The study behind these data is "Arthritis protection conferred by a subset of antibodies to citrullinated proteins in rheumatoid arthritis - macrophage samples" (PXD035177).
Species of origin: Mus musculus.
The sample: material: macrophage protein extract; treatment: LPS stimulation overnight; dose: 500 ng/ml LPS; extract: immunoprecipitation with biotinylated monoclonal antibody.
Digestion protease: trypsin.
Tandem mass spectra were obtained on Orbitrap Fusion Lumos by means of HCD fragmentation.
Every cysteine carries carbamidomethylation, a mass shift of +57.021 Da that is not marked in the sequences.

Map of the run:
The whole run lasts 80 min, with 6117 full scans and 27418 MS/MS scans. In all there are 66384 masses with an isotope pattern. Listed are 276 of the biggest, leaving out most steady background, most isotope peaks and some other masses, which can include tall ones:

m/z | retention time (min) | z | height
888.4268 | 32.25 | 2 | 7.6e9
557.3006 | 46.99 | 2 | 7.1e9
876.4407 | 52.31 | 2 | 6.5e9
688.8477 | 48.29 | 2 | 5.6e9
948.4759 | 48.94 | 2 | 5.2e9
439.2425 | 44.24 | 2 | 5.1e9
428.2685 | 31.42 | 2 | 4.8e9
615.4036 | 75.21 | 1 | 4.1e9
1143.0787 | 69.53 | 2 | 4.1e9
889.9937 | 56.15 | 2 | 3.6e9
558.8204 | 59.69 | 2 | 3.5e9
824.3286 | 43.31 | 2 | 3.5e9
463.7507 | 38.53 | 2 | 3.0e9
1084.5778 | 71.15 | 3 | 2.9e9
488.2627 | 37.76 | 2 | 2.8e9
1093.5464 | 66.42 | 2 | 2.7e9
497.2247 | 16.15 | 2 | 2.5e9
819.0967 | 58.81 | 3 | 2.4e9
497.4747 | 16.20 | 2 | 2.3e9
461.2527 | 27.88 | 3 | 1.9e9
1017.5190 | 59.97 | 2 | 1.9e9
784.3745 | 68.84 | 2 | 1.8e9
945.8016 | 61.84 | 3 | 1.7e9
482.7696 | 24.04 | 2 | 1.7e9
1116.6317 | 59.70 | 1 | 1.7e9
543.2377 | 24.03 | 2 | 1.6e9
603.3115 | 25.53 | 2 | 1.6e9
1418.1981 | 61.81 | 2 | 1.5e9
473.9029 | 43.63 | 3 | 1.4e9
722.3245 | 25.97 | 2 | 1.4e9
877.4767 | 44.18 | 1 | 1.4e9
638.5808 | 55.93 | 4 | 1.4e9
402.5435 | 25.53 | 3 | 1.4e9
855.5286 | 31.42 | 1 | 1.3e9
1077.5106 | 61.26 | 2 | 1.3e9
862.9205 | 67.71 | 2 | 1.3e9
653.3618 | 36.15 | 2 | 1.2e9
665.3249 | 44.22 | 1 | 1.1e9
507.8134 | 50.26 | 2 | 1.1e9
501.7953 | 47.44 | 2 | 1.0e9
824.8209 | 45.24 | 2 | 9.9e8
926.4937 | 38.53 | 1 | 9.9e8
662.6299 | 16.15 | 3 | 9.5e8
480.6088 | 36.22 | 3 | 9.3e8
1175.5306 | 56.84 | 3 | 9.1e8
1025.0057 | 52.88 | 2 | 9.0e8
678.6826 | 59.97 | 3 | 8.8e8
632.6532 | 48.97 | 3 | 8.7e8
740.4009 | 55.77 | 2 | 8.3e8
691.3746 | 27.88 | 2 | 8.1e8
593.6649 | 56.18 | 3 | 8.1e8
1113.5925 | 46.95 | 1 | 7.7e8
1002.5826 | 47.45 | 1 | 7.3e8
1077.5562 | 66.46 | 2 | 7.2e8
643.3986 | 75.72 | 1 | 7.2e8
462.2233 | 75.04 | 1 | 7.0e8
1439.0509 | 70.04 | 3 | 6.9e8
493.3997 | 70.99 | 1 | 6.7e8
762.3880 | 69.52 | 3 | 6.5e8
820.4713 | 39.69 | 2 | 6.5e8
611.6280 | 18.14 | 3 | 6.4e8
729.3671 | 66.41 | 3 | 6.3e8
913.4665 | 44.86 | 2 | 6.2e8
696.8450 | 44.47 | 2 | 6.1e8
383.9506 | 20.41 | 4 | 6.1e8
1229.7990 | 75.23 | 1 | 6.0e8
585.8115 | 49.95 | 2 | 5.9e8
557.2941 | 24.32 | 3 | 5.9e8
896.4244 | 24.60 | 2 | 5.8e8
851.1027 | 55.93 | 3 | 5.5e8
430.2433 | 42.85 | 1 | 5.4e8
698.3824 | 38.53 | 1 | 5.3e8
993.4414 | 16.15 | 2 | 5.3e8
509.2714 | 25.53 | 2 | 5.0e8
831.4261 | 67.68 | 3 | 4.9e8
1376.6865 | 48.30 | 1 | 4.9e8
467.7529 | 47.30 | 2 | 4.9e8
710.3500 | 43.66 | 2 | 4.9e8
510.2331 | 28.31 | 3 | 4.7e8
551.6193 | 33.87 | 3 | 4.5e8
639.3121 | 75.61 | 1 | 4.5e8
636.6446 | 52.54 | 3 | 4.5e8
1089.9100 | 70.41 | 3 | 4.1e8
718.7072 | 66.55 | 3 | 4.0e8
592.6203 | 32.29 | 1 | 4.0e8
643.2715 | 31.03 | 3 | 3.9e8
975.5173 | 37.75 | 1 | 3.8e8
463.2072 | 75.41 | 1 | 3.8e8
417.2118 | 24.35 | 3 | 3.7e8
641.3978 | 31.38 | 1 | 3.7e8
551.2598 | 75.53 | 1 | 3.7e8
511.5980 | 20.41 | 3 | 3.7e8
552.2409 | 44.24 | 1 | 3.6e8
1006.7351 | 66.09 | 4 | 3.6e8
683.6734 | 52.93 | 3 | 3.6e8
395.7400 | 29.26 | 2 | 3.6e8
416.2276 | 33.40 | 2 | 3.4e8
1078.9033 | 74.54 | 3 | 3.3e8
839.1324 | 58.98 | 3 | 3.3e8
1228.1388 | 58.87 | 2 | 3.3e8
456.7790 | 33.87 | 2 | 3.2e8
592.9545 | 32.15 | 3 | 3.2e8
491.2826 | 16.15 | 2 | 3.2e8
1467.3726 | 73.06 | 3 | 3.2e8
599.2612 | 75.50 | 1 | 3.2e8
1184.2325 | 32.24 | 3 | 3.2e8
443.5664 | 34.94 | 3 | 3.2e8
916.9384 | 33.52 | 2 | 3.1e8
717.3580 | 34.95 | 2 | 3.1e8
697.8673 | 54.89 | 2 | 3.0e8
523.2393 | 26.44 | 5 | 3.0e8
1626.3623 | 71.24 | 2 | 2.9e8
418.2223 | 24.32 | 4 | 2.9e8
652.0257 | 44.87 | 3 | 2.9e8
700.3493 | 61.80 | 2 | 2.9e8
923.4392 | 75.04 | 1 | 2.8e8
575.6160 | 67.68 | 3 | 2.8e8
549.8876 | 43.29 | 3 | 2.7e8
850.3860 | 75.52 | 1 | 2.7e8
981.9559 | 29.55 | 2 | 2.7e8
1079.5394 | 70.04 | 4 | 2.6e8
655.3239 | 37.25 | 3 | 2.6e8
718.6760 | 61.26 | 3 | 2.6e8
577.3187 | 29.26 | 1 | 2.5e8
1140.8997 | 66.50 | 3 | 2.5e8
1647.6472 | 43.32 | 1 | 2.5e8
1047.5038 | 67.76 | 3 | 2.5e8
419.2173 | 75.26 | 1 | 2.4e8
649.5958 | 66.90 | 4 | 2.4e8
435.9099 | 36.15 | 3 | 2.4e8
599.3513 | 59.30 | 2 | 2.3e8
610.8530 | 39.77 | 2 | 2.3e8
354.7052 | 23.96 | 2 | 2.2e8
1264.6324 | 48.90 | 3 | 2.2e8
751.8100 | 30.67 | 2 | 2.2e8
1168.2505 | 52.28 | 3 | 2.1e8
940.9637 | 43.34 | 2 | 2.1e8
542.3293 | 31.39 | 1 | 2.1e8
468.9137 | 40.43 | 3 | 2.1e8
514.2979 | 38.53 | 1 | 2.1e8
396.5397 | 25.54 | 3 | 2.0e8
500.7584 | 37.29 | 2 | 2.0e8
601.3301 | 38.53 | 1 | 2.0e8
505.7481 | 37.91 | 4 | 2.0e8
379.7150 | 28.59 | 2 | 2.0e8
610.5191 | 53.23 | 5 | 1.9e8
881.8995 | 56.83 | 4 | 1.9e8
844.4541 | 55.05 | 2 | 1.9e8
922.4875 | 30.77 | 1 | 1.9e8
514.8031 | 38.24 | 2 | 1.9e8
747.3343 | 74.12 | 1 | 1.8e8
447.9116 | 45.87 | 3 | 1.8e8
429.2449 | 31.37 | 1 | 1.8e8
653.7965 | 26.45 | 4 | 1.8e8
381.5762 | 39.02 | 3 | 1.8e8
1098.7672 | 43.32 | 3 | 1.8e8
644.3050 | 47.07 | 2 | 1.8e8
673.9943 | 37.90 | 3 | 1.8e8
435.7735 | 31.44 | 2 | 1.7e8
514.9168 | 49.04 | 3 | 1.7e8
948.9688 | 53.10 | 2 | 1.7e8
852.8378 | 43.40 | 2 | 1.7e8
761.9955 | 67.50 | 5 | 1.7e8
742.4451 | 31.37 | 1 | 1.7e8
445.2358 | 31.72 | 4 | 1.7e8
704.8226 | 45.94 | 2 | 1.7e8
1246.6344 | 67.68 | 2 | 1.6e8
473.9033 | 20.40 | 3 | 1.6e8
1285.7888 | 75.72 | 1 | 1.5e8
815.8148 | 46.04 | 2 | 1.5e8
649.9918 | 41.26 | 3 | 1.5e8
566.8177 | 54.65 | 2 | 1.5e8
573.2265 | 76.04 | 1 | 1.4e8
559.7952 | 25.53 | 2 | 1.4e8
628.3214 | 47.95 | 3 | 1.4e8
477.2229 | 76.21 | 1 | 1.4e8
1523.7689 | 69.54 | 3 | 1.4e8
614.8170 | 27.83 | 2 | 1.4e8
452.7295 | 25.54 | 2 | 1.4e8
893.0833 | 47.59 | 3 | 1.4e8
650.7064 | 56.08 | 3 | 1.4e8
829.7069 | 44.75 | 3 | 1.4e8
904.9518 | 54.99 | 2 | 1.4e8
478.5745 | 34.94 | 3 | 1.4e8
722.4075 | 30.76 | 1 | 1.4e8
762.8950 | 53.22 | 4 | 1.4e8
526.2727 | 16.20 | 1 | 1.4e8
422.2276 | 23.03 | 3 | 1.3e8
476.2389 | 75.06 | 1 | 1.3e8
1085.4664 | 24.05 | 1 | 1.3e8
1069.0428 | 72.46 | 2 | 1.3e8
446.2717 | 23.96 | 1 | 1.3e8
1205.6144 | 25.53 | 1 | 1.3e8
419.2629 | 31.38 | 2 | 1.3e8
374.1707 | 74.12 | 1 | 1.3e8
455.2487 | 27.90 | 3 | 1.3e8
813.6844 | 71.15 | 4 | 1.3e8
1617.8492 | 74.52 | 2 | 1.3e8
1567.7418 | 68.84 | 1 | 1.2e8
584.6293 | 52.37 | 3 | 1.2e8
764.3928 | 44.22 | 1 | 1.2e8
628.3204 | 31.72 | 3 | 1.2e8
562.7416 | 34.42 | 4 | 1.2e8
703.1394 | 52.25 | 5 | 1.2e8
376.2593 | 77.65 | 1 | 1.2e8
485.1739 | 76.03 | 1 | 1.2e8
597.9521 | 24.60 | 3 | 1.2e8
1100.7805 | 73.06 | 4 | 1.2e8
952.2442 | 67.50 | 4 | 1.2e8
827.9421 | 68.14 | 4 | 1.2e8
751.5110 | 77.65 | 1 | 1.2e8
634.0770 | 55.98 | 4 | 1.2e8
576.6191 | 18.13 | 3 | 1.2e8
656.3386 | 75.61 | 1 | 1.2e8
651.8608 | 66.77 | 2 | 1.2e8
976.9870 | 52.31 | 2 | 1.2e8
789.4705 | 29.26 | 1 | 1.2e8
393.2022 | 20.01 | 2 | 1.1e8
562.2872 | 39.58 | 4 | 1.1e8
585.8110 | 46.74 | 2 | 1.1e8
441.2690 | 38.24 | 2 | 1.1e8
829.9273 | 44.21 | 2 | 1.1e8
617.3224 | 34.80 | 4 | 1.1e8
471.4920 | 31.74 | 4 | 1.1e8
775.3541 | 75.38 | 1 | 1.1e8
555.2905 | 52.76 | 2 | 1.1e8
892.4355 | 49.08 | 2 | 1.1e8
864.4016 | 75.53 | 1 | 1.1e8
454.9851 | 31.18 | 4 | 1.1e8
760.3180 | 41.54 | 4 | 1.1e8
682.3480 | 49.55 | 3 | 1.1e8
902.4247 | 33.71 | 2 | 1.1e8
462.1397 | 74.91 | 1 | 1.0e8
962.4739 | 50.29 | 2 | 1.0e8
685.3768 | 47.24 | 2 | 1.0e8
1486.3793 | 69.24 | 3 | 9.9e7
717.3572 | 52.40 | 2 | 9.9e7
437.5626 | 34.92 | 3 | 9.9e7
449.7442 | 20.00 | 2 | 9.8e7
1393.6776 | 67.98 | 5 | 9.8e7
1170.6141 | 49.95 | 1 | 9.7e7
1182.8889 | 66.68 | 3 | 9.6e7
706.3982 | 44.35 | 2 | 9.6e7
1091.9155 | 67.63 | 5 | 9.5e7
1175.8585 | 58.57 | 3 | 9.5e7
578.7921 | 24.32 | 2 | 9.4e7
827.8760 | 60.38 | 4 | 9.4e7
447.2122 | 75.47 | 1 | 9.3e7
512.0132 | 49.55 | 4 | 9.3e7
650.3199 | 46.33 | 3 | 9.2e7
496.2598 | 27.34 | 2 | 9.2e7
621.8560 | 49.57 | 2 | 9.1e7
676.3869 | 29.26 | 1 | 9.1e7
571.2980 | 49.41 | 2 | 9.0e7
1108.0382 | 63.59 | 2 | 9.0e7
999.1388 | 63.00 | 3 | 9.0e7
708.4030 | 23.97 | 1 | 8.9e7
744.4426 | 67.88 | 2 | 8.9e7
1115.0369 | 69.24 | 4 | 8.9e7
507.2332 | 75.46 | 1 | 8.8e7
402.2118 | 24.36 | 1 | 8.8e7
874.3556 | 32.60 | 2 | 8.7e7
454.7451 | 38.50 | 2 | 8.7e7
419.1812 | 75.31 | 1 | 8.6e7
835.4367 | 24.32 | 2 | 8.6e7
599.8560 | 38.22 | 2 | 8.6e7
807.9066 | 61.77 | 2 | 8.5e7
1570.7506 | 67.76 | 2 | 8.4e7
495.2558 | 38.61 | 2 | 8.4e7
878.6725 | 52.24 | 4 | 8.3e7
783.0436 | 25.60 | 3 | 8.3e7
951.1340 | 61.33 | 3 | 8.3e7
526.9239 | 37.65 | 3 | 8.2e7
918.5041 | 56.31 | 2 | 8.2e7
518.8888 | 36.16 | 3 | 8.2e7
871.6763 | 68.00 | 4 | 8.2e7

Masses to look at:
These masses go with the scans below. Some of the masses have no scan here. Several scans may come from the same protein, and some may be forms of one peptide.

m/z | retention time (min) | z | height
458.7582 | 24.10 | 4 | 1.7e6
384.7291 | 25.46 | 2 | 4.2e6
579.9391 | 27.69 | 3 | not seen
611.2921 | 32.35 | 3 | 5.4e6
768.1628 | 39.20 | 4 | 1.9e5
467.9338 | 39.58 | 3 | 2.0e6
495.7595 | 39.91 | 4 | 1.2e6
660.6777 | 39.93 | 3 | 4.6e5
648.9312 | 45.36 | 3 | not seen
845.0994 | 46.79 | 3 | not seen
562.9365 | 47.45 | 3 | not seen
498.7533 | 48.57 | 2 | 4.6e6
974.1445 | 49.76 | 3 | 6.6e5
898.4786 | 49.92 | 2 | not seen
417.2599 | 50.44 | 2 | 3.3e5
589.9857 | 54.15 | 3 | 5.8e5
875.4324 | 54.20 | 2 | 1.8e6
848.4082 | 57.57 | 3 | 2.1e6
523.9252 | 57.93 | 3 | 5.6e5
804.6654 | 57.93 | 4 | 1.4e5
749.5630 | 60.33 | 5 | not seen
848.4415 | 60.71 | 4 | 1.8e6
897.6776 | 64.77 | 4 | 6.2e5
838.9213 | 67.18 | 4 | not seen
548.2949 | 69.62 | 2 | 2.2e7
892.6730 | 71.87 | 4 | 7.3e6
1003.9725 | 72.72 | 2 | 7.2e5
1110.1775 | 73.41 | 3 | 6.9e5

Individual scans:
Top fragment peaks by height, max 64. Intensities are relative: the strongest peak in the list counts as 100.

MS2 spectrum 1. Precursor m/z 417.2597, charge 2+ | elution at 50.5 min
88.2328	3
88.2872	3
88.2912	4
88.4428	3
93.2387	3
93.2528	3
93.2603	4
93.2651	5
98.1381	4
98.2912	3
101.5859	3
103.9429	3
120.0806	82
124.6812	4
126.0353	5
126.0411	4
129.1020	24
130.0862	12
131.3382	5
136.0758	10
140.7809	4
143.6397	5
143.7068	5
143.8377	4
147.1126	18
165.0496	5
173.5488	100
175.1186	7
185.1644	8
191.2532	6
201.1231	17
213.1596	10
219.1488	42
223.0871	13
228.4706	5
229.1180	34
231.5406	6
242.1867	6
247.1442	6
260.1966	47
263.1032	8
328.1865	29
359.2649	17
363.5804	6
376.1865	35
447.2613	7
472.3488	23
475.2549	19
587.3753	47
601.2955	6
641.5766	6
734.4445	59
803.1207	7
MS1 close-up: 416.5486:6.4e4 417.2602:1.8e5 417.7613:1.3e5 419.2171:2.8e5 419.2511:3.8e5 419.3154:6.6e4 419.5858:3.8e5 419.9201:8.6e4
Peptide call: VFDIVLK
Reliability: firm, 99%
Ion assignments: 120.08 imm. F; 734.44 y_6; 587.38 y_5; 260.20 y_2; 219.15 a_2; 376.19 int(FDI); 229.12 int(DI); 328.19 int(DIV); 129.10 y_1-18; 472.35 y_4; 475.25 b_4; 147.11 y_1; 359.26 y_3; 201.12 int(DI-28); 130.09 y_1-17; 213.16 int(IV); 263.10 int(FD); 185.16 int(IV-28); 447.26 a_4; 247.14 b_2; 242.19 y_2-18

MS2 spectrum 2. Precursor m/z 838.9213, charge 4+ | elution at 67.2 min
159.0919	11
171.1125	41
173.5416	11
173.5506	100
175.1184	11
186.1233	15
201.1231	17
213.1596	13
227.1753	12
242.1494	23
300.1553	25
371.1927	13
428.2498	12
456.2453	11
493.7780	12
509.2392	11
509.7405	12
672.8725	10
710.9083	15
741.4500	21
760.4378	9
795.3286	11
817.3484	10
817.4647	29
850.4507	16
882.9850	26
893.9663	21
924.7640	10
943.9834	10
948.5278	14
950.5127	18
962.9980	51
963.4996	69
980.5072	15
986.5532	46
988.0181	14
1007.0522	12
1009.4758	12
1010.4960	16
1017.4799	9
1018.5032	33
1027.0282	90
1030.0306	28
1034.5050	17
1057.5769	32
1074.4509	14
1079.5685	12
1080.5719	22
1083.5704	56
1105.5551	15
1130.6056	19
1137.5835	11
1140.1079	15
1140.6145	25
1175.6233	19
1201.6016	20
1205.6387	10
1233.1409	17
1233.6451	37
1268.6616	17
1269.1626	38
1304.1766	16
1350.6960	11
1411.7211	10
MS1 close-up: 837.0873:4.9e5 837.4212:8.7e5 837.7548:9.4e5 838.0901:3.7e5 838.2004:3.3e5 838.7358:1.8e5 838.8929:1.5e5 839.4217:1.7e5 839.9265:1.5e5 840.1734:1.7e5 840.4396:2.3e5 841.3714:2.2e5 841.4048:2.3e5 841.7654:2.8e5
Peptide call: GIEACTNAADALLQCMNVALRPGHDMLLAVK
Reliability: firm, 99%
Ion assignments: 1027.03 y_18^2; 963.50 y_17^2 M+1; 1083.57 y_19^2; 963.00 y_17^2; 171.11 b_2; 1269.16 y_23^2 M+1; 1233.65 y_22^2 M+1; 1018.50 y_28^3; 817.46 y_15^2; 882.99 y_16^2; 300.16 b_3; 1140.61 y_20^2 M+1; 1080.57 y_10; 1175.62 y_21^2; 1233.14 y_22^2; 1268.66 y_23^2; 1304.18 y_24^2; 1140.11 y_20^2; 710.91 y_13^2; 1074.45 b_11; 371.19 b_4; 1411.72 y_26^2; 817.35 b_8; 760.44 y_14^2

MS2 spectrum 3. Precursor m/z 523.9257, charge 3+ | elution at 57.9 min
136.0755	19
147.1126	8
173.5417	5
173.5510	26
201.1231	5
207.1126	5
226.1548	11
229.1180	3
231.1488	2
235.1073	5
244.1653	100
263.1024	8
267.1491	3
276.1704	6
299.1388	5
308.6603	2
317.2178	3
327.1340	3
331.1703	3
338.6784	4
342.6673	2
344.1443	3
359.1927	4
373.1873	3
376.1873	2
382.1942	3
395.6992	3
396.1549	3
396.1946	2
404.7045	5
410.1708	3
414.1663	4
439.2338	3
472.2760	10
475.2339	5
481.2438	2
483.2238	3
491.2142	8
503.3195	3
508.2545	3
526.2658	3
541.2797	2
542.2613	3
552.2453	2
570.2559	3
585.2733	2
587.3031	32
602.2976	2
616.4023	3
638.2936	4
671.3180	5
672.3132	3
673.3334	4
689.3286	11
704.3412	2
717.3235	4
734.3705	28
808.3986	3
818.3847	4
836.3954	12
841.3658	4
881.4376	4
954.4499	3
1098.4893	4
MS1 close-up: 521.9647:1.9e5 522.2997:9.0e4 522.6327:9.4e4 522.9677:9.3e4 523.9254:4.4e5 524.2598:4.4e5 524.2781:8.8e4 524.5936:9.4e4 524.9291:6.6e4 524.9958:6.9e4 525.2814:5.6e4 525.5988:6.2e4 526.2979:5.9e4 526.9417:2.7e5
Peptide call: FKYYSFFDLDPK
Reliability: firm, 99%
Ion assignments: 244.17 y_2; 587.30 y_5; 734.37 y_6; 136.08 imm. Y; 836.40 b_6; 689.33 b_5; 226.15 y_2-18; 472.28 y_4; 263.10 int(FD); 147.11 y_1; 491.21 int(FDLD); 276.17 b_2; 207.11 int(SF-28); 201.12 int(DL-28); 299.14 int(YY-28); 671.32 b_5-18; 235.11 int(SF); 818.38 b_6-18; 1098.49 b_8; 881.44 y_7; 359.19 y_3; 414.17 int(YYS); 396.15 int(YYS-18); 229.12 int(DL); 410.17 int(FFD); 542.26 int(KYYS); 327.13 int(YY); 808.40 a_6; 439.23 b_3; 344.14 int(DLD); 602.30 b_4; 376.19 int(FDL); 585.27 b_4-17

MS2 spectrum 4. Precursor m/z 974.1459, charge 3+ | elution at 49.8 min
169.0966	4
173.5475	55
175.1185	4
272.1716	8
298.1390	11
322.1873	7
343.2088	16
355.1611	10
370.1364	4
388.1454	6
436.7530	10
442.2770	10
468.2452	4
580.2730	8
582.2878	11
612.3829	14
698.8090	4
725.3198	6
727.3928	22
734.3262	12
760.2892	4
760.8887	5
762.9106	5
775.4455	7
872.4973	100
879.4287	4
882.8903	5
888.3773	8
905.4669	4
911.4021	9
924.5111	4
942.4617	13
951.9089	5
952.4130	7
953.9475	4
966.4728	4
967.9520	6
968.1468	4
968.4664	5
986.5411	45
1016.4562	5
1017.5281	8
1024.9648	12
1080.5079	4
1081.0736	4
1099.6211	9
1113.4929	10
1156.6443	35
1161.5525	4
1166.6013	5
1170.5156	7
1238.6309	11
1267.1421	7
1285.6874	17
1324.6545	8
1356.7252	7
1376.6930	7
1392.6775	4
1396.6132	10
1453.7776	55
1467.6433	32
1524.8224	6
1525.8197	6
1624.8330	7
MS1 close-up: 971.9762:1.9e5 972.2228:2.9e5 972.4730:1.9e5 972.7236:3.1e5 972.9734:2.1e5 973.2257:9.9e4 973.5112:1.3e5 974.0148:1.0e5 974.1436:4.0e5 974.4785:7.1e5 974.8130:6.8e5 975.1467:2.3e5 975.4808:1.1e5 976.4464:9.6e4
Peptide call: AGGSN[Deamidated]GGSGNKPQGPEAPAEGLNPYGLVAPR
Reliability: firm, 98%
Ion assignments: 872.50 y_8; 1453.78 y_14; 986.54 y_9; 1156.64 y_11; 1467.64 b_17; 727.39 y_14^2; 1285.69 y_12; 343.21 y_3; 612.38 y_6; 1024.96 b_23^2; 734.33 b_17^2; 298.14 int(PEA); 582.29 int(PAEGLN); 1238.63 y_25^2; 355.16 int(GPEA); 442.28 y_4; 436.75 y_8^2; 1113.49 b_13; 1396.61 b_16; 911.40 b_21^2; 1099.62 y_10; 580.27 int(PQGPEA); 272.17 y_2; 1324.65 y_27^2; 888.38 b_11; 775.45 y_7; 1356.73 y_13; 1267.14 y_26^2; 1170.52 b_14; 725.32 b_17-18^2; 1525.82 y_15 M+1; 967.95 b_22^2; 1524.82 y_15; 388.15 b_5; 968.47 prec-17^3; 882.89 b_20^2; 762.91 y_15^2; 1166.60 y_23^2; 1016.46 b_23-17^2; 468.25 int(PAEGL); 968.15 prec-18^3; 175.12 y_1; 698.81 b_16^2; 760.29 b_10; 1081.07 y_21^2; 169.10 int(AP); 370.14 b_5-18

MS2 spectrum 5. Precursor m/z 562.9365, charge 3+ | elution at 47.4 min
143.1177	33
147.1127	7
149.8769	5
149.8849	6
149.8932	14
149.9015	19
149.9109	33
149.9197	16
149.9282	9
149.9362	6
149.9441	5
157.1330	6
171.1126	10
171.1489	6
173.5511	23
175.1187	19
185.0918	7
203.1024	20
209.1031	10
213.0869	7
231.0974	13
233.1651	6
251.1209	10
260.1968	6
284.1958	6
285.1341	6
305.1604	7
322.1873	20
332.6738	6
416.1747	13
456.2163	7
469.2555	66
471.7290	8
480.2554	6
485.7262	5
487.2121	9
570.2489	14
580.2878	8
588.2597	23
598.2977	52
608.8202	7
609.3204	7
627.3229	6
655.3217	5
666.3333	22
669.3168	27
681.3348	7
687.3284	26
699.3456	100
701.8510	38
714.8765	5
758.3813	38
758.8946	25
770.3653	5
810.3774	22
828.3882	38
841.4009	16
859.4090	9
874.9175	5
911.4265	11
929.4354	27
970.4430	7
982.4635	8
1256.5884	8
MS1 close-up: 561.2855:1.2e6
Peptide call: MFHATVATETEFFR
Reliability: firm, 99%
Ion assignments: 699.35 y_5; 469.26 y_3; 598.30 y_4; 828.39 y_6; 143.12 int(VA-28); 669.32 b_6-18; 929.44 y_7; 687.33 b_6; 588.26 b_5; 810.38 y_6-18; 322.19 y_2; 203.10 int(TE-28); 175.12 y_1; 841.40 b_8-18; 570.25 b_5-18; 231.10 int(TE); 416.17 b_3; 911.43 y_7-18; 171.11 int(VA); 209.10 int(HA); 251.12 a_2; 487.21 b_4; 859.41 b_8; 580.29 y_4-18; 982.46 y_8-18; 213.09 int(TE-18); 681.33 y_5-18; 305.16 y_2-17; 456.22 y_7-18^2; 970.44 b_9-18; 285.13 int(FH); 485.73 b_9-18^2

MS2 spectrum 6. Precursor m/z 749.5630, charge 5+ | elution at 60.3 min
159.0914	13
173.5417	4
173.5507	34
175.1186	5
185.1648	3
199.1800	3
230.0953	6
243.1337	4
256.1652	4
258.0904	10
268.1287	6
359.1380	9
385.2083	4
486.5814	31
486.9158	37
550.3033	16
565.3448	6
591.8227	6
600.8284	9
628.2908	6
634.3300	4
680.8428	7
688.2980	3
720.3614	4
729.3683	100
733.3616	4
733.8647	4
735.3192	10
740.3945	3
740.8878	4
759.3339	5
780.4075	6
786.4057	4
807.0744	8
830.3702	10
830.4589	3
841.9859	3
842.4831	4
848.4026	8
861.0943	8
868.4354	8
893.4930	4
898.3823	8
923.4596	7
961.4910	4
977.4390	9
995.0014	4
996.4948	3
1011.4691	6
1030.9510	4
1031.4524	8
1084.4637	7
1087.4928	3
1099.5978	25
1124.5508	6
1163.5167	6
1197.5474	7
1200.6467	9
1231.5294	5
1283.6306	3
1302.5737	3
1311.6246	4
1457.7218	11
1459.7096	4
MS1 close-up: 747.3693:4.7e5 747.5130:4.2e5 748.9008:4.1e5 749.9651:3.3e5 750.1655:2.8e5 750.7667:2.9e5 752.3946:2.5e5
Peptide call: AALEQDMAFWYGPHWQEIIPCTPATQHYVKR
Reliability: firm, 99%
Ion assignments: 729.37 y_12^2; 486.92 y_12^3 M+1; 486.58 y_12^3; 1099.60 y_9; 550.30 y_9^2; 159.09 imm. W; 1457.72 y_12; 830.37 b_8; 258.09 int(PC); 359.14 int(PCT); 977.44 b_9; 600.83 y_10^2; 1200.65 y_10; 861.09 y_21^3; 1031.45 b_17^2 M+1; 680.84 y_11^2; 230.10 int(PC-28); 628.29 b_6; 565.34 y_4; 591.82 y_10-18^2; 1163.52 b_10; 759.33 b_7; 175.12 y_1; 720.36 y_12-18^2; 243.13 int(LE); 256.17 b_3; 1030.95 b_17^2; 385.21 b_4; 1087.49 b_18^2; 830.46 y_6

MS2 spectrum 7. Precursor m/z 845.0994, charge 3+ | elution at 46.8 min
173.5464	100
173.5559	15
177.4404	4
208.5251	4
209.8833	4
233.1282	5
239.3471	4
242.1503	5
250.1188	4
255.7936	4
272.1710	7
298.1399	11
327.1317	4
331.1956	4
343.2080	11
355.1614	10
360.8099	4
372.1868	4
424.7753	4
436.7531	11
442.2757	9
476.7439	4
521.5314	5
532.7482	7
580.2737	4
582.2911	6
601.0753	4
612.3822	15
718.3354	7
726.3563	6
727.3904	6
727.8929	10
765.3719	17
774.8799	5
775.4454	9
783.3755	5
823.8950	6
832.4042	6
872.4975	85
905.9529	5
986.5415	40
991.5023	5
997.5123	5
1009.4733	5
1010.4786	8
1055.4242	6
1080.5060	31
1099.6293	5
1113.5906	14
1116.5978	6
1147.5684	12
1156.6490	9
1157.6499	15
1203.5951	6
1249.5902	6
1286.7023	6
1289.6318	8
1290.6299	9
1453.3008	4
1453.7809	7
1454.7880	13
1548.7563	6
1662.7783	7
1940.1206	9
Relative to scan 4, this peptide measures about 387.14 Da lighter. The peaks in common include that scan's y_7, y_8, y_8^2, y_9, y_10, y_11, y_14 and y_14^2. Shifted by that mass: scan 4's b_13 to 726.36 (b_8 here), b_14 to 783.38 (b_9 here), b_16 to 1009.47 (b_11 here), b_17 to 1080.51 (b_12 here).
Peptide call: GGSGNKPQGPEAPAEGLNPYGLVAPR
Reliability: firm, 99%
Ion assignments: 872.50 y_8; 986.54 y_9; 1080.51 b_12; 765.37 b_9-18; 612.38 y_6; 298.14 int(PEA); 343.21 y_3; 436.75 y_8^2; 355.16 b_8-17^2; 727.89 y_14^2 M+1; 775.45 y_7; 1156.65 y_11; 442.28 y_4; 1453.78 y_14; 272.17 y_2; 726.36 b_8; 727.39 y_14^2; 582.29 int(PAEGLN); 1099.63 y_10; 783.38 b_9; 1009.47 b_11; 580.27 int(PQGPEA)

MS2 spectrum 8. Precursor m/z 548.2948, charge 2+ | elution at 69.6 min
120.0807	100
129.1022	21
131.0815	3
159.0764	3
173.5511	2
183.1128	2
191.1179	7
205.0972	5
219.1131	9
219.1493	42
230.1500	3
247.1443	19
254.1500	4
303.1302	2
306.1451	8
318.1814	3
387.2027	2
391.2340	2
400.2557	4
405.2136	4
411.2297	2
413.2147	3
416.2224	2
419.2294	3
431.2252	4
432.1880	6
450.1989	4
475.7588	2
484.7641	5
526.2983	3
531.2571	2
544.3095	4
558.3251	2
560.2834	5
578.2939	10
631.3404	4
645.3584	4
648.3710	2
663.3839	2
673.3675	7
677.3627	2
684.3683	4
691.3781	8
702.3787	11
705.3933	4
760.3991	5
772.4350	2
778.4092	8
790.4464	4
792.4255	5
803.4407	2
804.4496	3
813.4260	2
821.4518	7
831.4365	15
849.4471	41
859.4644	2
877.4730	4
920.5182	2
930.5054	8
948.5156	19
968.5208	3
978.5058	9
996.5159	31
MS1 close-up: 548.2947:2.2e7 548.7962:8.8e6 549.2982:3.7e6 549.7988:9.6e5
Peptide call: not identified

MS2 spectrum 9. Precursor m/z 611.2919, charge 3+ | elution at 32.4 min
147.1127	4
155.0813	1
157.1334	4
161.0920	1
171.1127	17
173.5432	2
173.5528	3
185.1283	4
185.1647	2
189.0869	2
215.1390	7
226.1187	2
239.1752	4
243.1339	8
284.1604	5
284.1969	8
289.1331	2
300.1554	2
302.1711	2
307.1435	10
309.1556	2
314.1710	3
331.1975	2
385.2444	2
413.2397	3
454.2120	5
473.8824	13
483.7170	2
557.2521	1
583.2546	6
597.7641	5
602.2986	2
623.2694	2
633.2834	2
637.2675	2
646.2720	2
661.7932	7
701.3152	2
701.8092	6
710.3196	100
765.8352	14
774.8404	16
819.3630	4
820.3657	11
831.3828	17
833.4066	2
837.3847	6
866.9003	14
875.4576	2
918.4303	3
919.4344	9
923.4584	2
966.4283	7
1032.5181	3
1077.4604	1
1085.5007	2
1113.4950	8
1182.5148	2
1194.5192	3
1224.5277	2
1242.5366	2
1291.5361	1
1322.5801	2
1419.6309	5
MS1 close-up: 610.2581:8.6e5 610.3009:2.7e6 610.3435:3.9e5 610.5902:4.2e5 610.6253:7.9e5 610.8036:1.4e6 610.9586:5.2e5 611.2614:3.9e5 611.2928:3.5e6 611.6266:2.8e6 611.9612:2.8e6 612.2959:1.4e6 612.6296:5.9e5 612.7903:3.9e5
Peptide call: ALDEAQ[Deamidated]TGTITYEQYK
Reliability: speculative, 30%
Ion assignments: 831.38 y_6; 147.11 y_1; 157.13 a_2; 185.13 b_2; 300.16 b_3; 1085.50 b_11-17; 602.30 y_10^2

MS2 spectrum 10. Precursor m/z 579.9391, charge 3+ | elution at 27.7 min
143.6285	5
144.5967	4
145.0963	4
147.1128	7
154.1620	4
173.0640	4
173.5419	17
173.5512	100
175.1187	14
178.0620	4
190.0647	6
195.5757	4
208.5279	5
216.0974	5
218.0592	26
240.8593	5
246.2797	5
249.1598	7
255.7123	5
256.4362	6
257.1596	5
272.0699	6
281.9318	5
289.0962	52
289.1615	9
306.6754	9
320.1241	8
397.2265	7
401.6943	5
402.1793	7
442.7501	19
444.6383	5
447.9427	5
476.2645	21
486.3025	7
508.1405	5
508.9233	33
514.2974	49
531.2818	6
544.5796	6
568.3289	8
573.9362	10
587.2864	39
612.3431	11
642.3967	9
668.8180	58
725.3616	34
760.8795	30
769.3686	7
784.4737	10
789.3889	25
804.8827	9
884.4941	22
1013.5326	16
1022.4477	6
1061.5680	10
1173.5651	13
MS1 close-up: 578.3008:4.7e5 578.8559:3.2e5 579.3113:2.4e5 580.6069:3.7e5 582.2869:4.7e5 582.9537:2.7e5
Peptide call: CGALYCEGGQKPLER
Reliability: firm, 99%
Ion assignments: 668.82 y_11^2; 289.10 b_3; 514.30 y_4; 587.29 y_10^2; 725.36 y_12^2; 760.88 y_13^2; 218.06 b_2; 789.39 y_14^2; 884.49 y_8; 442.75 y_8^2; 1013.53 y_9; 175.12 y_1; 1173.57 y_10; 573.94 prec-18^3; 642.40 y_5; 402.18 b_4; 190.06 a_2; 257.16 int(QK)

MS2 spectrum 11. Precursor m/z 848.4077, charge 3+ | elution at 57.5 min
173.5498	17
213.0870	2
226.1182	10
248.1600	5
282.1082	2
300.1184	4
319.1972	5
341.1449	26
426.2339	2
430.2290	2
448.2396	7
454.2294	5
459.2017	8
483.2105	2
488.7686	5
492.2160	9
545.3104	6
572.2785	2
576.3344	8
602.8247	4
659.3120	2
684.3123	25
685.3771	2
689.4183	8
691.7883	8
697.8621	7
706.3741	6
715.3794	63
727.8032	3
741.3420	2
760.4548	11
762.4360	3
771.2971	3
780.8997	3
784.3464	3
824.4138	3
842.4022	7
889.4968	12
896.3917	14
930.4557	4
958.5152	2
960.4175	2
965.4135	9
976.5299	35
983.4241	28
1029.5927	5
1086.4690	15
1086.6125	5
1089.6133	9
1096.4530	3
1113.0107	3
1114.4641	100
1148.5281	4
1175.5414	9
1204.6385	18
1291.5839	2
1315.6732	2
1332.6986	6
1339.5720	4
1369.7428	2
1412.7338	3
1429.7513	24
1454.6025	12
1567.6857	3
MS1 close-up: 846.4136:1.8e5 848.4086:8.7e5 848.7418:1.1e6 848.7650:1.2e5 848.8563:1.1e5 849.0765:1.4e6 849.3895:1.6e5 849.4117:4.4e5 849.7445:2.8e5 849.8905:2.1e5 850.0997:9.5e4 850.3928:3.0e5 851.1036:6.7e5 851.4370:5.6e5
Peptide call: [Acetyl]-MERPQPDSMPQDLSEALKEATK
Reliability: firm, 99%
Ion assignments: 1114.46 b_9; 715.38 y_13^2; 976.53 y_9; 983.42 b_8; 341.14 int(QPD); 684.31 b_5; 1429.75 y_13; 1204.64 y_11; 1086.47 a_9; 896.39 b_7; 1454.60 b_12; 889.50 y_8; 760.45 y_7; 226.12 int(PQ); 965.41 b_8-18; 492.22 b_8^2; 1089.61 y_10; 459.20 b_3; 576.33 y_5; 689.42 y_6; 448.24 y_4; 842.40 prec-18^3; 545.31 y_10^2; 706.37 y_13-18^2; 1332.70 y_12; 248.16 y_2; 488.77 y_9^2; 319.20 y_3; 454.23 int(PQDL); 930.46 y_17^2; 602.82 y_11^2; 300.12 int(PDS); 1339.57 b_11; 1148.53 b_20^2; 1113.01 b_19^2; 727.80 b_12^2; 824.41 y_15^2; 1096.45 b_9-18; 780.90 y_14^2; 1412.73 y_13-17; 784.35 b_13^2; 1567.69 b_13; 213.09 int(PD); 1315.67 y_12-17; 430.23 y_4-18; 483.21 b_8-18^2; 282.11 int(PDS-18); 958.52 y_9-18

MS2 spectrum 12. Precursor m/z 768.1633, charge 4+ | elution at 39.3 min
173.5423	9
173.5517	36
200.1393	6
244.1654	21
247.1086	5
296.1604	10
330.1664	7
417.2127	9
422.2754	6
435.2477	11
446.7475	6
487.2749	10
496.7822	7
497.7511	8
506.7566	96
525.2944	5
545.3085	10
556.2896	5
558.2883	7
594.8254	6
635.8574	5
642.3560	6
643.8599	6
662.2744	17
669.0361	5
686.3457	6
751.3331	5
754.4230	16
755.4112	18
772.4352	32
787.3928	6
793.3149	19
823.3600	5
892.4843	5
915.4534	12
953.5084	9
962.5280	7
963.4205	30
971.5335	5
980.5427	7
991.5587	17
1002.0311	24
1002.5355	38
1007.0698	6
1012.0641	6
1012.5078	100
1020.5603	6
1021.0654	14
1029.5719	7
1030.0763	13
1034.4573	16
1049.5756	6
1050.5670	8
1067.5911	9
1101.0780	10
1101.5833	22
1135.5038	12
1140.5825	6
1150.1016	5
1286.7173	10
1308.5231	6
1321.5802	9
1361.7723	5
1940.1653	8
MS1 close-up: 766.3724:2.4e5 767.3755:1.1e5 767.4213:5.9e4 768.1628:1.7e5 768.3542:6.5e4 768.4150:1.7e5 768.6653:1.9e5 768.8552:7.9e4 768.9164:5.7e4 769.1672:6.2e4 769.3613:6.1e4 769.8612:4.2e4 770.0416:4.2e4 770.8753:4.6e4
Peptide call: QVKPTFAPPTPPVKPGTGGTVPGATQGAGEPK
Reliability: good, 90%
Ion assignments: 1012.51 y_11; 506.76 y_11^2; 1002.54 y_22^2 M+1; 772.44 b_7; 1002.03 y_22^2; 1101.58 y_24^2 M+1; 244.17 y_2; 755.41 b_7-17; 754.42 b_7-18; 1021.07 b_21-17^2; 1030.08 b_21^2 M+1; 915.45 y_10; 435.25 b_8^2; 1101.08 y_24^2; 296.16 int(PPT); 1067.59 b_10; 953.51 y_21^2; 417.21 int(PTFA); 1050.57 b_10-17; 497.75 y_11-18^2; 558.29 y_6; 1029.57 b_21^2; 1020.56 b_21-18^2; 200.14 a_2; 787.39 y_8; 686.35 y_7; 422.28 int(PPVK); 1049.58 b_10-18; 971.53 b_20-17^2; 525.29 b_10-18^2; 892.48 b_18-17^2; 556.29 y_12^2

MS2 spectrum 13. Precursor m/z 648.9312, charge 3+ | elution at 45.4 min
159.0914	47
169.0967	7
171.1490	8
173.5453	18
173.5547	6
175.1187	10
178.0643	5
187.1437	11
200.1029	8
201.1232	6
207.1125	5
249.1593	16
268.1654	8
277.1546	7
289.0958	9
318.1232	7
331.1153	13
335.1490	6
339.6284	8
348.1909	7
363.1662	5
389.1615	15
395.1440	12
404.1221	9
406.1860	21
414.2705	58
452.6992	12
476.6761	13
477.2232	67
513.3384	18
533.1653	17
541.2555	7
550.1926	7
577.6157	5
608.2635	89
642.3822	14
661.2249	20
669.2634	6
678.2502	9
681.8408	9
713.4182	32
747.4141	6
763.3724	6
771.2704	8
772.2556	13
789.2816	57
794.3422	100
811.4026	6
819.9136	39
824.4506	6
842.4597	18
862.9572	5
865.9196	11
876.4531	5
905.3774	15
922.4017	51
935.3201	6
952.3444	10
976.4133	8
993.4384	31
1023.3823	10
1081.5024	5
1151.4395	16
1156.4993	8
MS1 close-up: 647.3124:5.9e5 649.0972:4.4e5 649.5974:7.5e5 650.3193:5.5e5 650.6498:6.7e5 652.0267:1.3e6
Peptide call: CQDEQQYAQWMAACR
Reliability: firm, 99%
Ion assignments: 794.34 y_6; 608.26 y_5; 477.22 y_4; 789.28 b_6; 922.40 y_7; 159.09 imm. W; 993.44 y_8; 406.19 y_3; 661.22 b_5; 533.17 b_4; 1151.44 b_9; 389.16 y_3-17; 905.38 y_7-17; 772.26 b_6-17; 952.34 b_7; 1023.38 b_8; 175.12 y_1; 404.12 b_3; 289.10 b_2; 1156.50 y_9; 976.41 y_8-17; 200.10 int(AQ); 771.27 b_6-18; 318.12 y_2-17; 335.15 y_2; 935.32 b_7-17; 363.17 int(QYA)

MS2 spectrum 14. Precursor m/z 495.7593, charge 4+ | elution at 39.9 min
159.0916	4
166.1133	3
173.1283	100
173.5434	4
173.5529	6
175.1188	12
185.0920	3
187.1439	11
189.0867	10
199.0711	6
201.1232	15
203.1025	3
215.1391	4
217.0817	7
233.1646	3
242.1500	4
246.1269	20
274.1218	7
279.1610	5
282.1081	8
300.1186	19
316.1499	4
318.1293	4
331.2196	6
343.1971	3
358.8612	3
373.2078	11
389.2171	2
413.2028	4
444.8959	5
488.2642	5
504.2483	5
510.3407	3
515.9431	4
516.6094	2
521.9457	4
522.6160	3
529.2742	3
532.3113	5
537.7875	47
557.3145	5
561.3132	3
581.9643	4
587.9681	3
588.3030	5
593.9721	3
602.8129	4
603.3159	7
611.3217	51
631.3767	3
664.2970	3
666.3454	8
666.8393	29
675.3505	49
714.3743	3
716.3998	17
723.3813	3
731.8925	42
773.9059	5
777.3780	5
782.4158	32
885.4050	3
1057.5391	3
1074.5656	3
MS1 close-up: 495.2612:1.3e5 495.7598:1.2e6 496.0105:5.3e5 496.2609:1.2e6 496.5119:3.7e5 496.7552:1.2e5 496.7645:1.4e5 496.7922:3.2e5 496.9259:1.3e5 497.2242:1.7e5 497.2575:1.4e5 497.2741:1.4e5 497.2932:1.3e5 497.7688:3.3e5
Peptide call: SLDTTLQFPYKEPERR
Reliability: firm, 99%
Ion assignments: 173.13 a_2; 611.32 y_9^2; 675.35 y_10^2; 537.79 y_8^2; 731.89 y_11^2; 782.42 y_12^2; 666.84 y_10-17^2; 300.12 int(DTT-18); 201.12 b_2; 175.12 y_1; 187.14 int(TL-28); 189.09 int(DT-28); 666.35 y_10-18^2; 217.08 int(DT); 199.07 int(DT-18); 331.22 y_2; 557.31 y_4; 488.26 y_11^3; 773.91 y_12-17^2; 279.16 y_4^2; 242.15 int(LQ); 215.14 int(TL); 316.15 b_3; 318.13 int(DTT); 602.81 y_9-17^2; 521.95 y_12^3; 529.27 y_8-17^2; 203.10 int(TT); 1074.57 y_8; 185.09 int(TT-18); 358.86 y_8^3; 166.11 y_2^2; 593.97 y_14^3; 723.38 y_11-17^2; 1057.54 y_8-17; 343.20 int(TLQ); 389.22 int(LQF)

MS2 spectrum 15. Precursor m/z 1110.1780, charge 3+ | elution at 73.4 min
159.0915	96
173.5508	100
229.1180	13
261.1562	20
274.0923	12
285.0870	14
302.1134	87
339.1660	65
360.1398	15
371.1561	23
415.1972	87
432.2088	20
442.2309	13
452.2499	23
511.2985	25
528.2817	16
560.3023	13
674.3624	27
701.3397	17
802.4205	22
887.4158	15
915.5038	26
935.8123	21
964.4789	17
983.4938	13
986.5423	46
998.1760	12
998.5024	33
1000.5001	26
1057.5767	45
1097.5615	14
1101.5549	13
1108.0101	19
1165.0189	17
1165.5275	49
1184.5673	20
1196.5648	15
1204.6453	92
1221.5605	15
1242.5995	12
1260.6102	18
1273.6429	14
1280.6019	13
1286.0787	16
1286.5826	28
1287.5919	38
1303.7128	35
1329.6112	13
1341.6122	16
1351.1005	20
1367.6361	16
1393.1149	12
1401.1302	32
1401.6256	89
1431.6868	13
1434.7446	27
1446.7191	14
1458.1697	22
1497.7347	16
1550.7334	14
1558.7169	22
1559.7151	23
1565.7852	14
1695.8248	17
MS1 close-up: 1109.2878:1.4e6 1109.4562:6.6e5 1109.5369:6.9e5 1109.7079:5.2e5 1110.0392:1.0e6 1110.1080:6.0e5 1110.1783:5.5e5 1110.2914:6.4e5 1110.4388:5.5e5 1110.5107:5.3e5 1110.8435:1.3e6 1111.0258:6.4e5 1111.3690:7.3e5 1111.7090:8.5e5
Peptide call: WDLLTEEIDCTEEEMMVFAALQYHINK
Reliability: firm, 99%
Ion assignments: 159.09 imm. W; 1204.65 y_10; 1401.63 y_23^2 M+1; 302.11 b_2; 415.20 b_3; 986.54 y_8; 1057.58 y_9; 1303.71 y_11; 1401.13 y_23^2; 1286.58 y_21^2 M+1; 1434.74 y_12; 674.36 y_5; 1000.50 b_8; 915.50 y_7; 511.30 y_4; 802.42 y_6; 261.16 y_2; 1165.02 y_19^2; 1286.08 y_21^2; 528.28 b_4; 1221.56 y_20^2; 360.14 int(TEE); 887.42 b_7; 1565.79 y_13; 229.12 int(DL)

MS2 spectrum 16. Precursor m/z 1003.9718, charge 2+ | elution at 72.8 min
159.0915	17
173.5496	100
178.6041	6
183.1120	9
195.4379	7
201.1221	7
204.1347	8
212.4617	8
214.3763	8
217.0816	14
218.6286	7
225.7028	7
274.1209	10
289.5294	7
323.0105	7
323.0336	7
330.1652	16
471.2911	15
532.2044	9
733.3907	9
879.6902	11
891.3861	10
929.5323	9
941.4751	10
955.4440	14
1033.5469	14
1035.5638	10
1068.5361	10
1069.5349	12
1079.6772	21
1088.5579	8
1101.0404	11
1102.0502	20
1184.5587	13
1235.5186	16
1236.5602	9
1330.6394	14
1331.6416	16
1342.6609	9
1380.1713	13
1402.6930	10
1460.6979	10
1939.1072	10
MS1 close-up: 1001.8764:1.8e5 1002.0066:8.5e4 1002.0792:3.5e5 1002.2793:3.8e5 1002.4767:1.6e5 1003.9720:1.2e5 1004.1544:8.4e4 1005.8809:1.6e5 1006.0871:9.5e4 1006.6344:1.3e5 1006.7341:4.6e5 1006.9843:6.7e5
Peptide call: SELFEAFDLFDVQDFGK
Reliability: good, 90%
Ion assignments: 1331.64 y_11 M+1; 330.17 b_3; 217.08 b_2; 1330.64 y_11; 955.44 y_8; 1069.53 y_9 M+1; 1068.54 y_9; 204.13 y_2

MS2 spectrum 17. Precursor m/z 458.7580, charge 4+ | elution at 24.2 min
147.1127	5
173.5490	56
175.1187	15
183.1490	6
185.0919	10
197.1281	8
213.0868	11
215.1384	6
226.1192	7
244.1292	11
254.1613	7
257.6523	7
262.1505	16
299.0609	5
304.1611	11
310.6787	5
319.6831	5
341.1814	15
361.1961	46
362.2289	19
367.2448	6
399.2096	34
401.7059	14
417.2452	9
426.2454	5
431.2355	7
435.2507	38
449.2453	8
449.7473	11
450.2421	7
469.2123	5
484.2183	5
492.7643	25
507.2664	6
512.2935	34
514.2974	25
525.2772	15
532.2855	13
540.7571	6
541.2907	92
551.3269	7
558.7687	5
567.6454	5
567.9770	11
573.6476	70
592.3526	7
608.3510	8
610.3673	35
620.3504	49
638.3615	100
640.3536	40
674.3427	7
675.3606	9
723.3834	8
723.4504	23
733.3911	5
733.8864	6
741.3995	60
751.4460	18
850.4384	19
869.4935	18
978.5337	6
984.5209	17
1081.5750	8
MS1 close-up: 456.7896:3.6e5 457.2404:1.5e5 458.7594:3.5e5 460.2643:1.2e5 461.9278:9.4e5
Peptide call: LPRPSSLPDKTQLHSR
Reliability: firm, 99%
Ion assignments: 638.36 b_6; 541.29 y_9^2; 573.65 y_15^3; 741.40 y_6; 620.35 b_6-18; 361.20 y_9^3; 640.35 y_5; 435.25 y_7^2; 610.37 a_6; 399.21 y_3; 512.29 y_4; 492.76 y_8^2; 723.45 a_7; 751.45 b_7; 869.49 y_7; 984.52 y_8; 262.15 y_2; 341.18 int(PDK); 175.12 y_1; 525.28 int(PRPSS); 532.29 y_9-18^2; 213.09 int(PD); 244.13 int(DK); 185.09 int(PS); 723.38 y_6-18; 1081.58 y_9; 254.16 int(PR); 551.33 b_5; 183.15 a_2; 367.24 b_3; 733.89 y_13^2 M+1; 733.39 y_13^2; 426.25 y_7-18^2; 319.68 b_6^2; 310.68 b_6-18^2

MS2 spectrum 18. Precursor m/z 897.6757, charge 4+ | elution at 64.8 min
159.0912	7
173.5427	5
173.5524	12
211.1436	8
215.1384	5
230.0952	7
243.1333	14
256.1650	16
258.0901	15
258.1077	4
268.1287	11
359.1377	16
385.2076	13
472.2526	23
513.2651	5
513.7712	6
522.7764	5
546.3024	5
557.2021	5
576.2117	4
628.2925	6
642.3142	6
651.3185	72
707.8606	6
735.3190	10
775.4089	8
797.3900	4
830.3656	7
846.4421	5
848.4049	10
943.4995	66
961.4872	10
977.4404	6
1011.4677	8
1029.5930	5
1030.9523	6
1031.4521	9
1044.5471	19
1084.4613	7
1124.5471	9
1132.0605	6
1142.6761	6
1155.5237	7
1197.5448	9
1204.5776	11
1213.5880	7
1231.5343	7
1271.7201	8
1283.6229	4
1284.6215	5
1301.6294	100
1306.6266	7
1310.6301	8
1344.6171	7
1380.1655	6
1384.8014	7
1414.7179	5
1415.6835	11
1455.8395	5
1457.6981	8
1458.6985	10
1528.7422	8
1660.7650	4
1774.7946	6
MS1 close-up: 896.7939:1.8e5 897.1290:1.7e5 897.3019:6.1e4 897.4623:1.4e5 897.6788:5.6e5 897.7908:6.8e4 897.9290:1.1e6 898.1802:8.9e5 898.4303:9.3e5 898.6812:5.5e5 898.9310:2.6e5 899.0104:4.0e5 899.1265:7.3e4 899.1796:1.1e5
Against scan 6, this peptide measures about 156.10 Da lighter. Shared peaks include that scan's b_3, b_4, b_6, b_8, b_9 and b_17^2. Moved by the same mass, divided by the ion's charge: that scan's y_9 to 943.50 (y_8 here), y_9^2 to 472.25 (y_8^2 here), y_10 to 1044.55 (y_9 here), y_10^2 to 522.78 (y_9^2 here), y_12 to 1301.63 (y_11 here).
Peptide call: AALEQDMAFWYGPHWQEIIPCTPATQHYVK
Reliability: firm, 99%
Ion assignments: 1301.63 y_11; 651.32 y_11^2; 943.50 y_8; 472.25 y_8^2; 1044.55 y_9; 256.17 b_3; 359.14 int(PCT); 258.09 int(PC); 243.13 int(LE); 385.21 b_4; 1204.58 y_10; 1031.45 b_17^2 M+1; 211.14 int(IP); 775.41 y_6; 830.37 b_8; 159.09 imm. W; 230.10 int(PC-28); 707.86 y_12^2; 513.77 y_9-18^2; 1030.95 b_17^2; 642.31 y_11-18^2; 628.29 b_6; 977.44 b_9; 546.30 y_4; 513.27 b_5; 522.78 y_9^2; 1284.62 y_11-18 M+1; 846.44 y_7; 215.14 int(LE-28); 1414.72 y_12; 258.11 int(EQ); 1283.62 y_11-18

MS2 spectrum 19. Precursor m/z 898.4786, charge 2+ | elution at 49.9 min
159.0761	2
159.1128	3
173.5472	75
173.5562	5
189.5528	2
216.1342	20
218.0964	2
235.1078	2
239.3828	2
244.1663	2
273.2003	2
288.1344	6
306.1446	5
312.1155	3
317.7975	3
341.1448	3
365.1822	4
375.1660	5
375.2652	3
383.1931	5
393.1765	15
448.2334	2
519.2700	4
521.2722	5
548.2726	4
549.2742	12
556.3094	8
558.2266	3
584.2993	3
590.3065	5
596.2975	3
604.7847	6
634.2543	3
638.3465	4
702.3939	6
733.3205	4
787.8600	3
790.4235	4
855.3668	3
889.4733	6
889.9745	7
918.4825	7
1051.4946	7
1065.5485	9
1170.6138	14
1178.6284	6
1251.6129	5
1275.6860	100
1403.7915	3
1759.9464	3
Peptide call: ASFSKPLFQTVAAICR
Reliability: firm, 99%
Ion assignments: 1275.69 y_11; 216.13 int(SK); 393.18 b_4; 1065.55 y_9; 918.48 y_8; 889.97 prec-18^2 M+1; 702.39 y_12^2; 288.13 b_3-18; 889.47 prec-18^2; 1178.63 y_10; 521.27 b_5; 375.17 b_4-18; 306.14 b_3; 590.31 y_5; 790.42 y_7; 519.27 y_4; 638.35 y_11^2; 365.18 a_4; 1403.79 y_12; 448.23 y_3; 159.08 b_2; 235.11 int(SF)

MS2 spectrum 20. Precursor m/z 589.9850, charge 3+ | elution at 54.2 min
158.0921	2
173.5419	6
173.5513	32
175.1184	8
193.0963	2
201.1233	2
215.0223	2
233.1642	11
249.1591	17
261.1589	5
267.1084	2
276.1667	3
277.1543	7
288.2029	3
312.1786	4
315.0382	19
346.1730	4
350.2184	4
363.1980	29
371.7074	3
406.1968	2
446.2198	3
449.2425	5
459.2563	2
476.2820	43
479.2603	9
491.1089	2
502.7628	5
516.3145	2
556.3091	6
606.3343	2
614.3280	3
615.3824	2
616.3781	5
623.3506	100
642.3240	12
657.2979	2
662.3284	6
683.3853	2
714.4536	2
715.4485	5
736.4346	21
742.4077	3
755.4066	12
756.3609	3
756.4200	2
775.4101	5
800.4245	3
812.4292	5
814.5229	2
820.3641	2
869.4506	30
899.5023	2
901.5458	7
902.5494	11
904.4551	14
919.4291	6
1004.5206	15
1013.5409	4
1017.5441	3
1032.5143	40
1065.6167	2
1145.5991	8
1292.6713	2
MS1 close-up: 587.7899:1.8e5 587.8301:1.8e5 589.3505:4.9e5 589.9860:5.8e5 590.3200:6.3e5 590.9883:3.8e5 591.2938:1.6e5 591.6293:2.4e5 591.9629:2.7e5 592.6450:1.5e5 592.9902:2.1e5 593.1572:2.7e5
Peptide call: IVHEYIGGYIFLSTR
Reliability: firm, 99%
Ion assignments: 623.35 y_5; 476.28 y_4; 1032.51 b_9; 869.45 b_8; 363.20 y_3; 736.43 y_6; 249.16 int(YI-28); 1004.52 a_9; 642.32 b_5; 755.41 b_6; 233.16 int(IF-28); 479.26 b_4; 175.12 y_1; 1145.60 b_10; 277.15 int(YI); 449.24 int(FLST); 812.43 b_7; 261.16 int(IF); 346.17 y_3-17; 350.22 b_3; 1013.54 y_9; 312.18 y_5^2; 276.17 y_2; 614.33 a_5; 201.12 int(LS); 267.11 int(HE); 459.26 y_4-17; 158.09 y_1-17; 899.50 y_7; 1292.67 b_11; 406.20 int(EYI)

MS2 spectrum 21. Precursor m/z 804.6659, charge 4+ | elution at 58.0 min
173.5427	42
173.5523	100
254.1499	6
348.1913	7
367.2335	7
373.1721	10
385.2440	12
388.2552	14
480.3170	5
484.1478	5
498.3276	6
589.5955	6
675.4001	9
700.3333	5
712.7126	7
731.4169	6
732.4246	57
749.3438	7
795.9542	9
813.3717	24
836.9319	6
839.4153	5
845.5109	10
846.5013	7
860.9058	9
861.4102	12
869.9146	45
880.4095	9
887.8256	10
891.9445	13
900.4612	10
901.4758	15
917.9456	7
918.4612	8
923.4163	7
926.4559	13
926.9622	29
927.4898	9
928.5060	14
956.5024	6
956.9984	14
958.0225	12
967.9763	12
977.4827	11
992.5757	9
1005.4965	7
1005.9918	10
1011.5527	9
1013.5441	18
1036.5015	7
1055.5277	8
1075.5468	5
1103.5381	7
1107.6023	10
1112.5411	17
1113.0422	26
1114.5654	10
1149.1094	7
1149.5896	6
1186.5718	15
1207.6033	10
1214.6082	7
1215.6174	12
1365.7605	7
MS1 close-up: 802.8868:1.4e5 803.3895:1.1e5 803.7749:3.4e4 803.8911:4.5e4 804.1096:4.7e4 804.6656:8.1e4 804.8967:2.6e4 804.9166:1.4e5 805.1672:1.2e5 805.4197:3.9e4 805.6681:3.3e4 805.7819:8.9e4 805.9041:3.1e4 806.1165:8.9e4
Peptide call: EQNLQGQHPHDNVQLITGVDFIGSTVGLAK
Reliability: good, 90%
Ion assignments: 732.42 y_8; 869.91 b_15^2; 1113.04 b_20^2 M+1; 813.37 b_14^2; 1112.54 b_20^2; 388.26 y_4; 926.46 b_16^2; 385.24 int(LITG); 861.41 b_15-18^2 M+1; 967.98 b_17-18^2; 958.02 y_19-17^2; 373.17 int(TGVD); 845.51 y_9; 1107.60 y_11; 1005.99 b_18^2 M+1; 992.58 y_10; 795.95 y_16^2; 860.91 b_15-18^2; 675.40 y_7; 1005.50 b_18^2; 749.34 b_13^2; 1103.54 b_20-18^2; 917.95 b_16-17^2

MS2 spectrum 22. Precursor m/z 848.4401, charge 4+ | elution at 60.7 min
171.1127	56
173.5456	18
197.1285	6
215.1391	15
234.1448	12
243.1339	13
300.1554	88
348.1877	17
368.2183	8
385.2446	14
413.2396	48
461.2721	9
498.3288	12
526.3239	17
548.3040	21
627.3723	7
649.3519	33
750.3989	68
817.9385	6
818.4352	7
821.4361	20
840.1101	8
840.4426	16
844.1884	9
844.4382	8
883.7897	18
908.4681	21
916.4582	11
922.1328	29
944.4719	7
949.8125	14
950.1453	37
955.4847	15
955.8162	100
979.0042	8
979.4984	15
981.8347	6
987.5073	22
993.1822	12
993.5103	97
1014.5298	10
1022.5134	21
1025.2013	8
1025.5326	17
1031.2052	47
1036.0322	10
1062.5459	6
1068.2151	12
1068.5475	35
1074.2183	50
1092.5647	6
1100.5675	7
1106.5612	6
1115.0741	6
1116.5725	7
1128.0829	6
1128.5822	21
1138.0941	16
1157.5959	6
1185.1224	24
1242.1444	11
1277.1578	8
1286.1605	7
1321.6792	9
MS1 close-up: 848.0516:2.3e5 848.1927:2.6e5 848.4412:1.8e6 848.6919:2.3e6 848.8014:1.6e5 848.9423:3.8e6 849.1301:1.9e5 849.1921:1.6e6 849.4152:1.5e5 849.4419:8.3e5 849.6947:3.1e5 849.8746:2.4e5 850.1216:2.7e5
Peptide call: GLEILTDMSRPVQ[Deamidated]LSDRETLLNSATTSLNSK
Reliability: good, 85%
Ion assignments: 955.82 y_26^3; 993.51 y_27^3; 300.16 b_3; 750.40 y_7; 171.11 b_2; 1074.22 y_29^3; 413.24 b_4; 1031.21 y_28^3; 649.35 y_6; 922.13 y_25^3; 1185.12 b_21^2; 548.30 y_5; 1128.58 b_20^2; 908.47 y_9; 1022.51 y_10; 821.44 y_8; 883.79 y_24^3; 526.32 b_5; 348.19 y_3; 840.44 y_23^3 M+1; 1138.09 y_21^2; 215.14 int(LT); 385.24 a_4; 243.13 int(LE); 234.14 y_2; 498.33 a_5; 1242.14 b_22^2; 461.27 y_4; 844.19 prec-17^4; 1277.16 b_23-17^2; 844.44 prec-17^4 M+1; 840.11 y_23^3; 1116.57 b_10; 818.44 y_15^2 M+1; 627.37 b_6; 197.13 int(PV); 817.94 y_15^2

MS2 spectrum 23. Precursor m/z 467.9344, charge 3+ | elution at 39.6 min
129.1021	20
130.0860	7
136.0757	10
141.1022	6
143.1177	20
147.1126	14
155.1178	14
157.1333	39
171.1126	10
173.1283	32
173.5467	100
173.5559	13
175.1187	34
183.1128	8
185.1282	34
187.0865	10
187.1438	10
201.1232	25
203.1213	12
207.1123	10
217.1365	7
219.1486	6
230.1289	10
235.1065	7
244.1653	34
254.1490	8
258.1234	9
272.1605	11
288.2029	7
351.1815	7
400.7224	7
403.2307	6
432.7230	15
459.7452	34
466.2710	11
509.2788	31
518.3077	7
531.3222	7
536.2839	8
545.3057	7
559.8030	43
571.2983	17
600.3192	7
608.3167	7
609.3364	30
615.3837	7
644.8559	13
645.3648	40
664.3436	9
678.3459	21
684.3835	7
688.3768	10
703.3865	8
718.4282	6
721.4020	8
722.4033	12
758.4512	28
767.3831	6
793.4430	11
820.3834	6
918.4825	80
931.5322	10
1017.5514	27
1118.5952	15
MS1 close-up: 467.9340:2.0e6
Peptide call: LAVTVCINKIDR
Reliability: firm, 99%
Ion assignments: 918.48 y_7; 559.80 y_9^2; 645.36 y_5; 157.13 a_2; 459.75 y_7^2; 185.13 b_2; 175.12 y_1; 173.13 int(VT-28); 509.28 y_8^2; 609.34 y_10^2; 758.45 y_6; 1017.55 y_8; 201.12 int(VT); 143.12 int(AV-28); 1118.60 y_9; 644.86 y_11^2; 272.16 int(AVT); 171.11 int(AV); 183.11 int(VT-18); 254.15 int(AVT-18); 531.32 y_4; 403.23 y_3

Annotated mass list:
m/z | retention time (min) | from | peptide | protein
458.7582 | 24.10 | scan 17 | LPRPSSLPDKTQLHSR | Fermt3
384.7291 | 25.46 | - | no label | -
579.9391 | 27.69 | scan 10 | CGALYCEGGQKPLER | Adam8
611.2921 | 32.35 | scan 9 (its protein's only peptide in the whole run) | ALDEAQ[Deamidated]TGTITYEQYK (only a guess) | Spef2, if the peptide is right (rests on one peptide)
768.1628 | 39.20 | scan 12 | QVKPTFAPPTPPVKPGTGGTVPGATQGAGEPK | Adam8
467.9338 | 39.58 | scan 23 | LAVTVCINKIDR | Eftud2
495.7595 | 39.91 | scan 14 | SLDTTLQFPYKEPERR | Vav1
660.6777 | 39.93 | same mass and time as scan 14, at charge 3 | SLDTTLQFPYKEPERR | Vav1
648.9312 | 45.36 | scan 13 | CQDEQQYAQWMAACR | Fermt3
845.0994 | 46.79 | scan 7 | GGSGNKPQGPEAPAEGLNPYGLVAPR | Fermt3
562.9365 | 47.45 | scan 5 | MFHATVATETEFFR | Pyhin1 (or a close relative)
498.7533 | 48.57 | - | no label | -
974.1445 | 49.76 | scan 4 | AGGSN[Deamidated]GGSGNKPQGPEAPAEGLNPYGLVAPR | Fermt3
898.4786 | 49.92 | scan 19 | ASFSKPLFQTVAAICR | Fermt3
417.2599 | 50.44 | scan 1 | VFDIVLK | Pyhin1 (or a close relative)
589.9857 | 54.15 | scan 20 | IVHEYIGGYIFLSTR | Fermt3 (or a close relative)
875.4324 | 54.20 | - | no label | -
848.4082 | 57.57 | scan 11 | [Acetyl]-MERPQPDSMPQDLSEALKEATK | Hmox1
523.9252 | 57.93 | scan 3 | FKYYSFFDLDPK | Fermt3
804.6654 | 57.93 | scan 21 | EQNLQGQHPHDNVQLITGVDFIGSTVGLAK | Adam8
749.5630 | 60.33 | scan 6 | AALEQDMAFWYGPHWQEIIPCTPATQHYVKR | Hmox1
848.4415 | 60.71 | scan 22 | GLEILTDMSRPVQ[Deamidated]LSDRETLLNSATTSLNSK | Cct4
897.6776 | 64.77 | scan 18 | AALEQDMAFWYGPHWQEIIPCTPATQHYVK | Hmox1
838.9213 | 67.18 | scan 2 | GIEACTNAADALLQCMNVALRPGHDMLLAVK | Exoc1
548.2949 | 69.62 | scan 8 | no label | -
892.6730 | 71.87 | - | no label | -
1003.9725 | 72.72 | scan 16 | SELFEAFDLFDVQDFGK | Vav1
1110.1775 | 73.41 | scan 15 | WDLLTEEIDCTEEEMMVFAALQYHINK | Fermt3

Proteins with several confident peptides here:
- Scans 1 and 5: 2 peptides of Pyrin and HIN domain-containing protein 1 (Pyhin1, Q8BV49). These scans cover residues 255-268 and 271-277 of its 420 residues. Each could also come from a close relative.
- Scans 3, 4, 7, 13, 15, 17, 19 and 20: 8 peptides of Fermitin family homolog 3 (Fermt3, Q8K1B8). These scans cover residues 114-129, 213-228, 251-262, 277-303, 435-449, 478-508 and 628-642 of its 665 residues. 1 of the peptides could also come from a close relative.
- Scans 6, 11 and 18: 3 peptides of Heme oxygenase 1 (Hmox1, P14901). These scans cover residues 1-22 and 87-117 of its 289 residues.
- Scans 10, 12 and 21: 3 peptides of Disintegrin and metalloproteinase domain-containing protein 8 (Adam8, Q05910). These scans cover residues 271-300, 546-560 and 785-816 of its 826 residues.
- Scans 14 and 16: 2 peptides of Proto-oncogene vav (Vav1, P27870). These scans cover residues 91-107 and 756-771 of its 845 residues.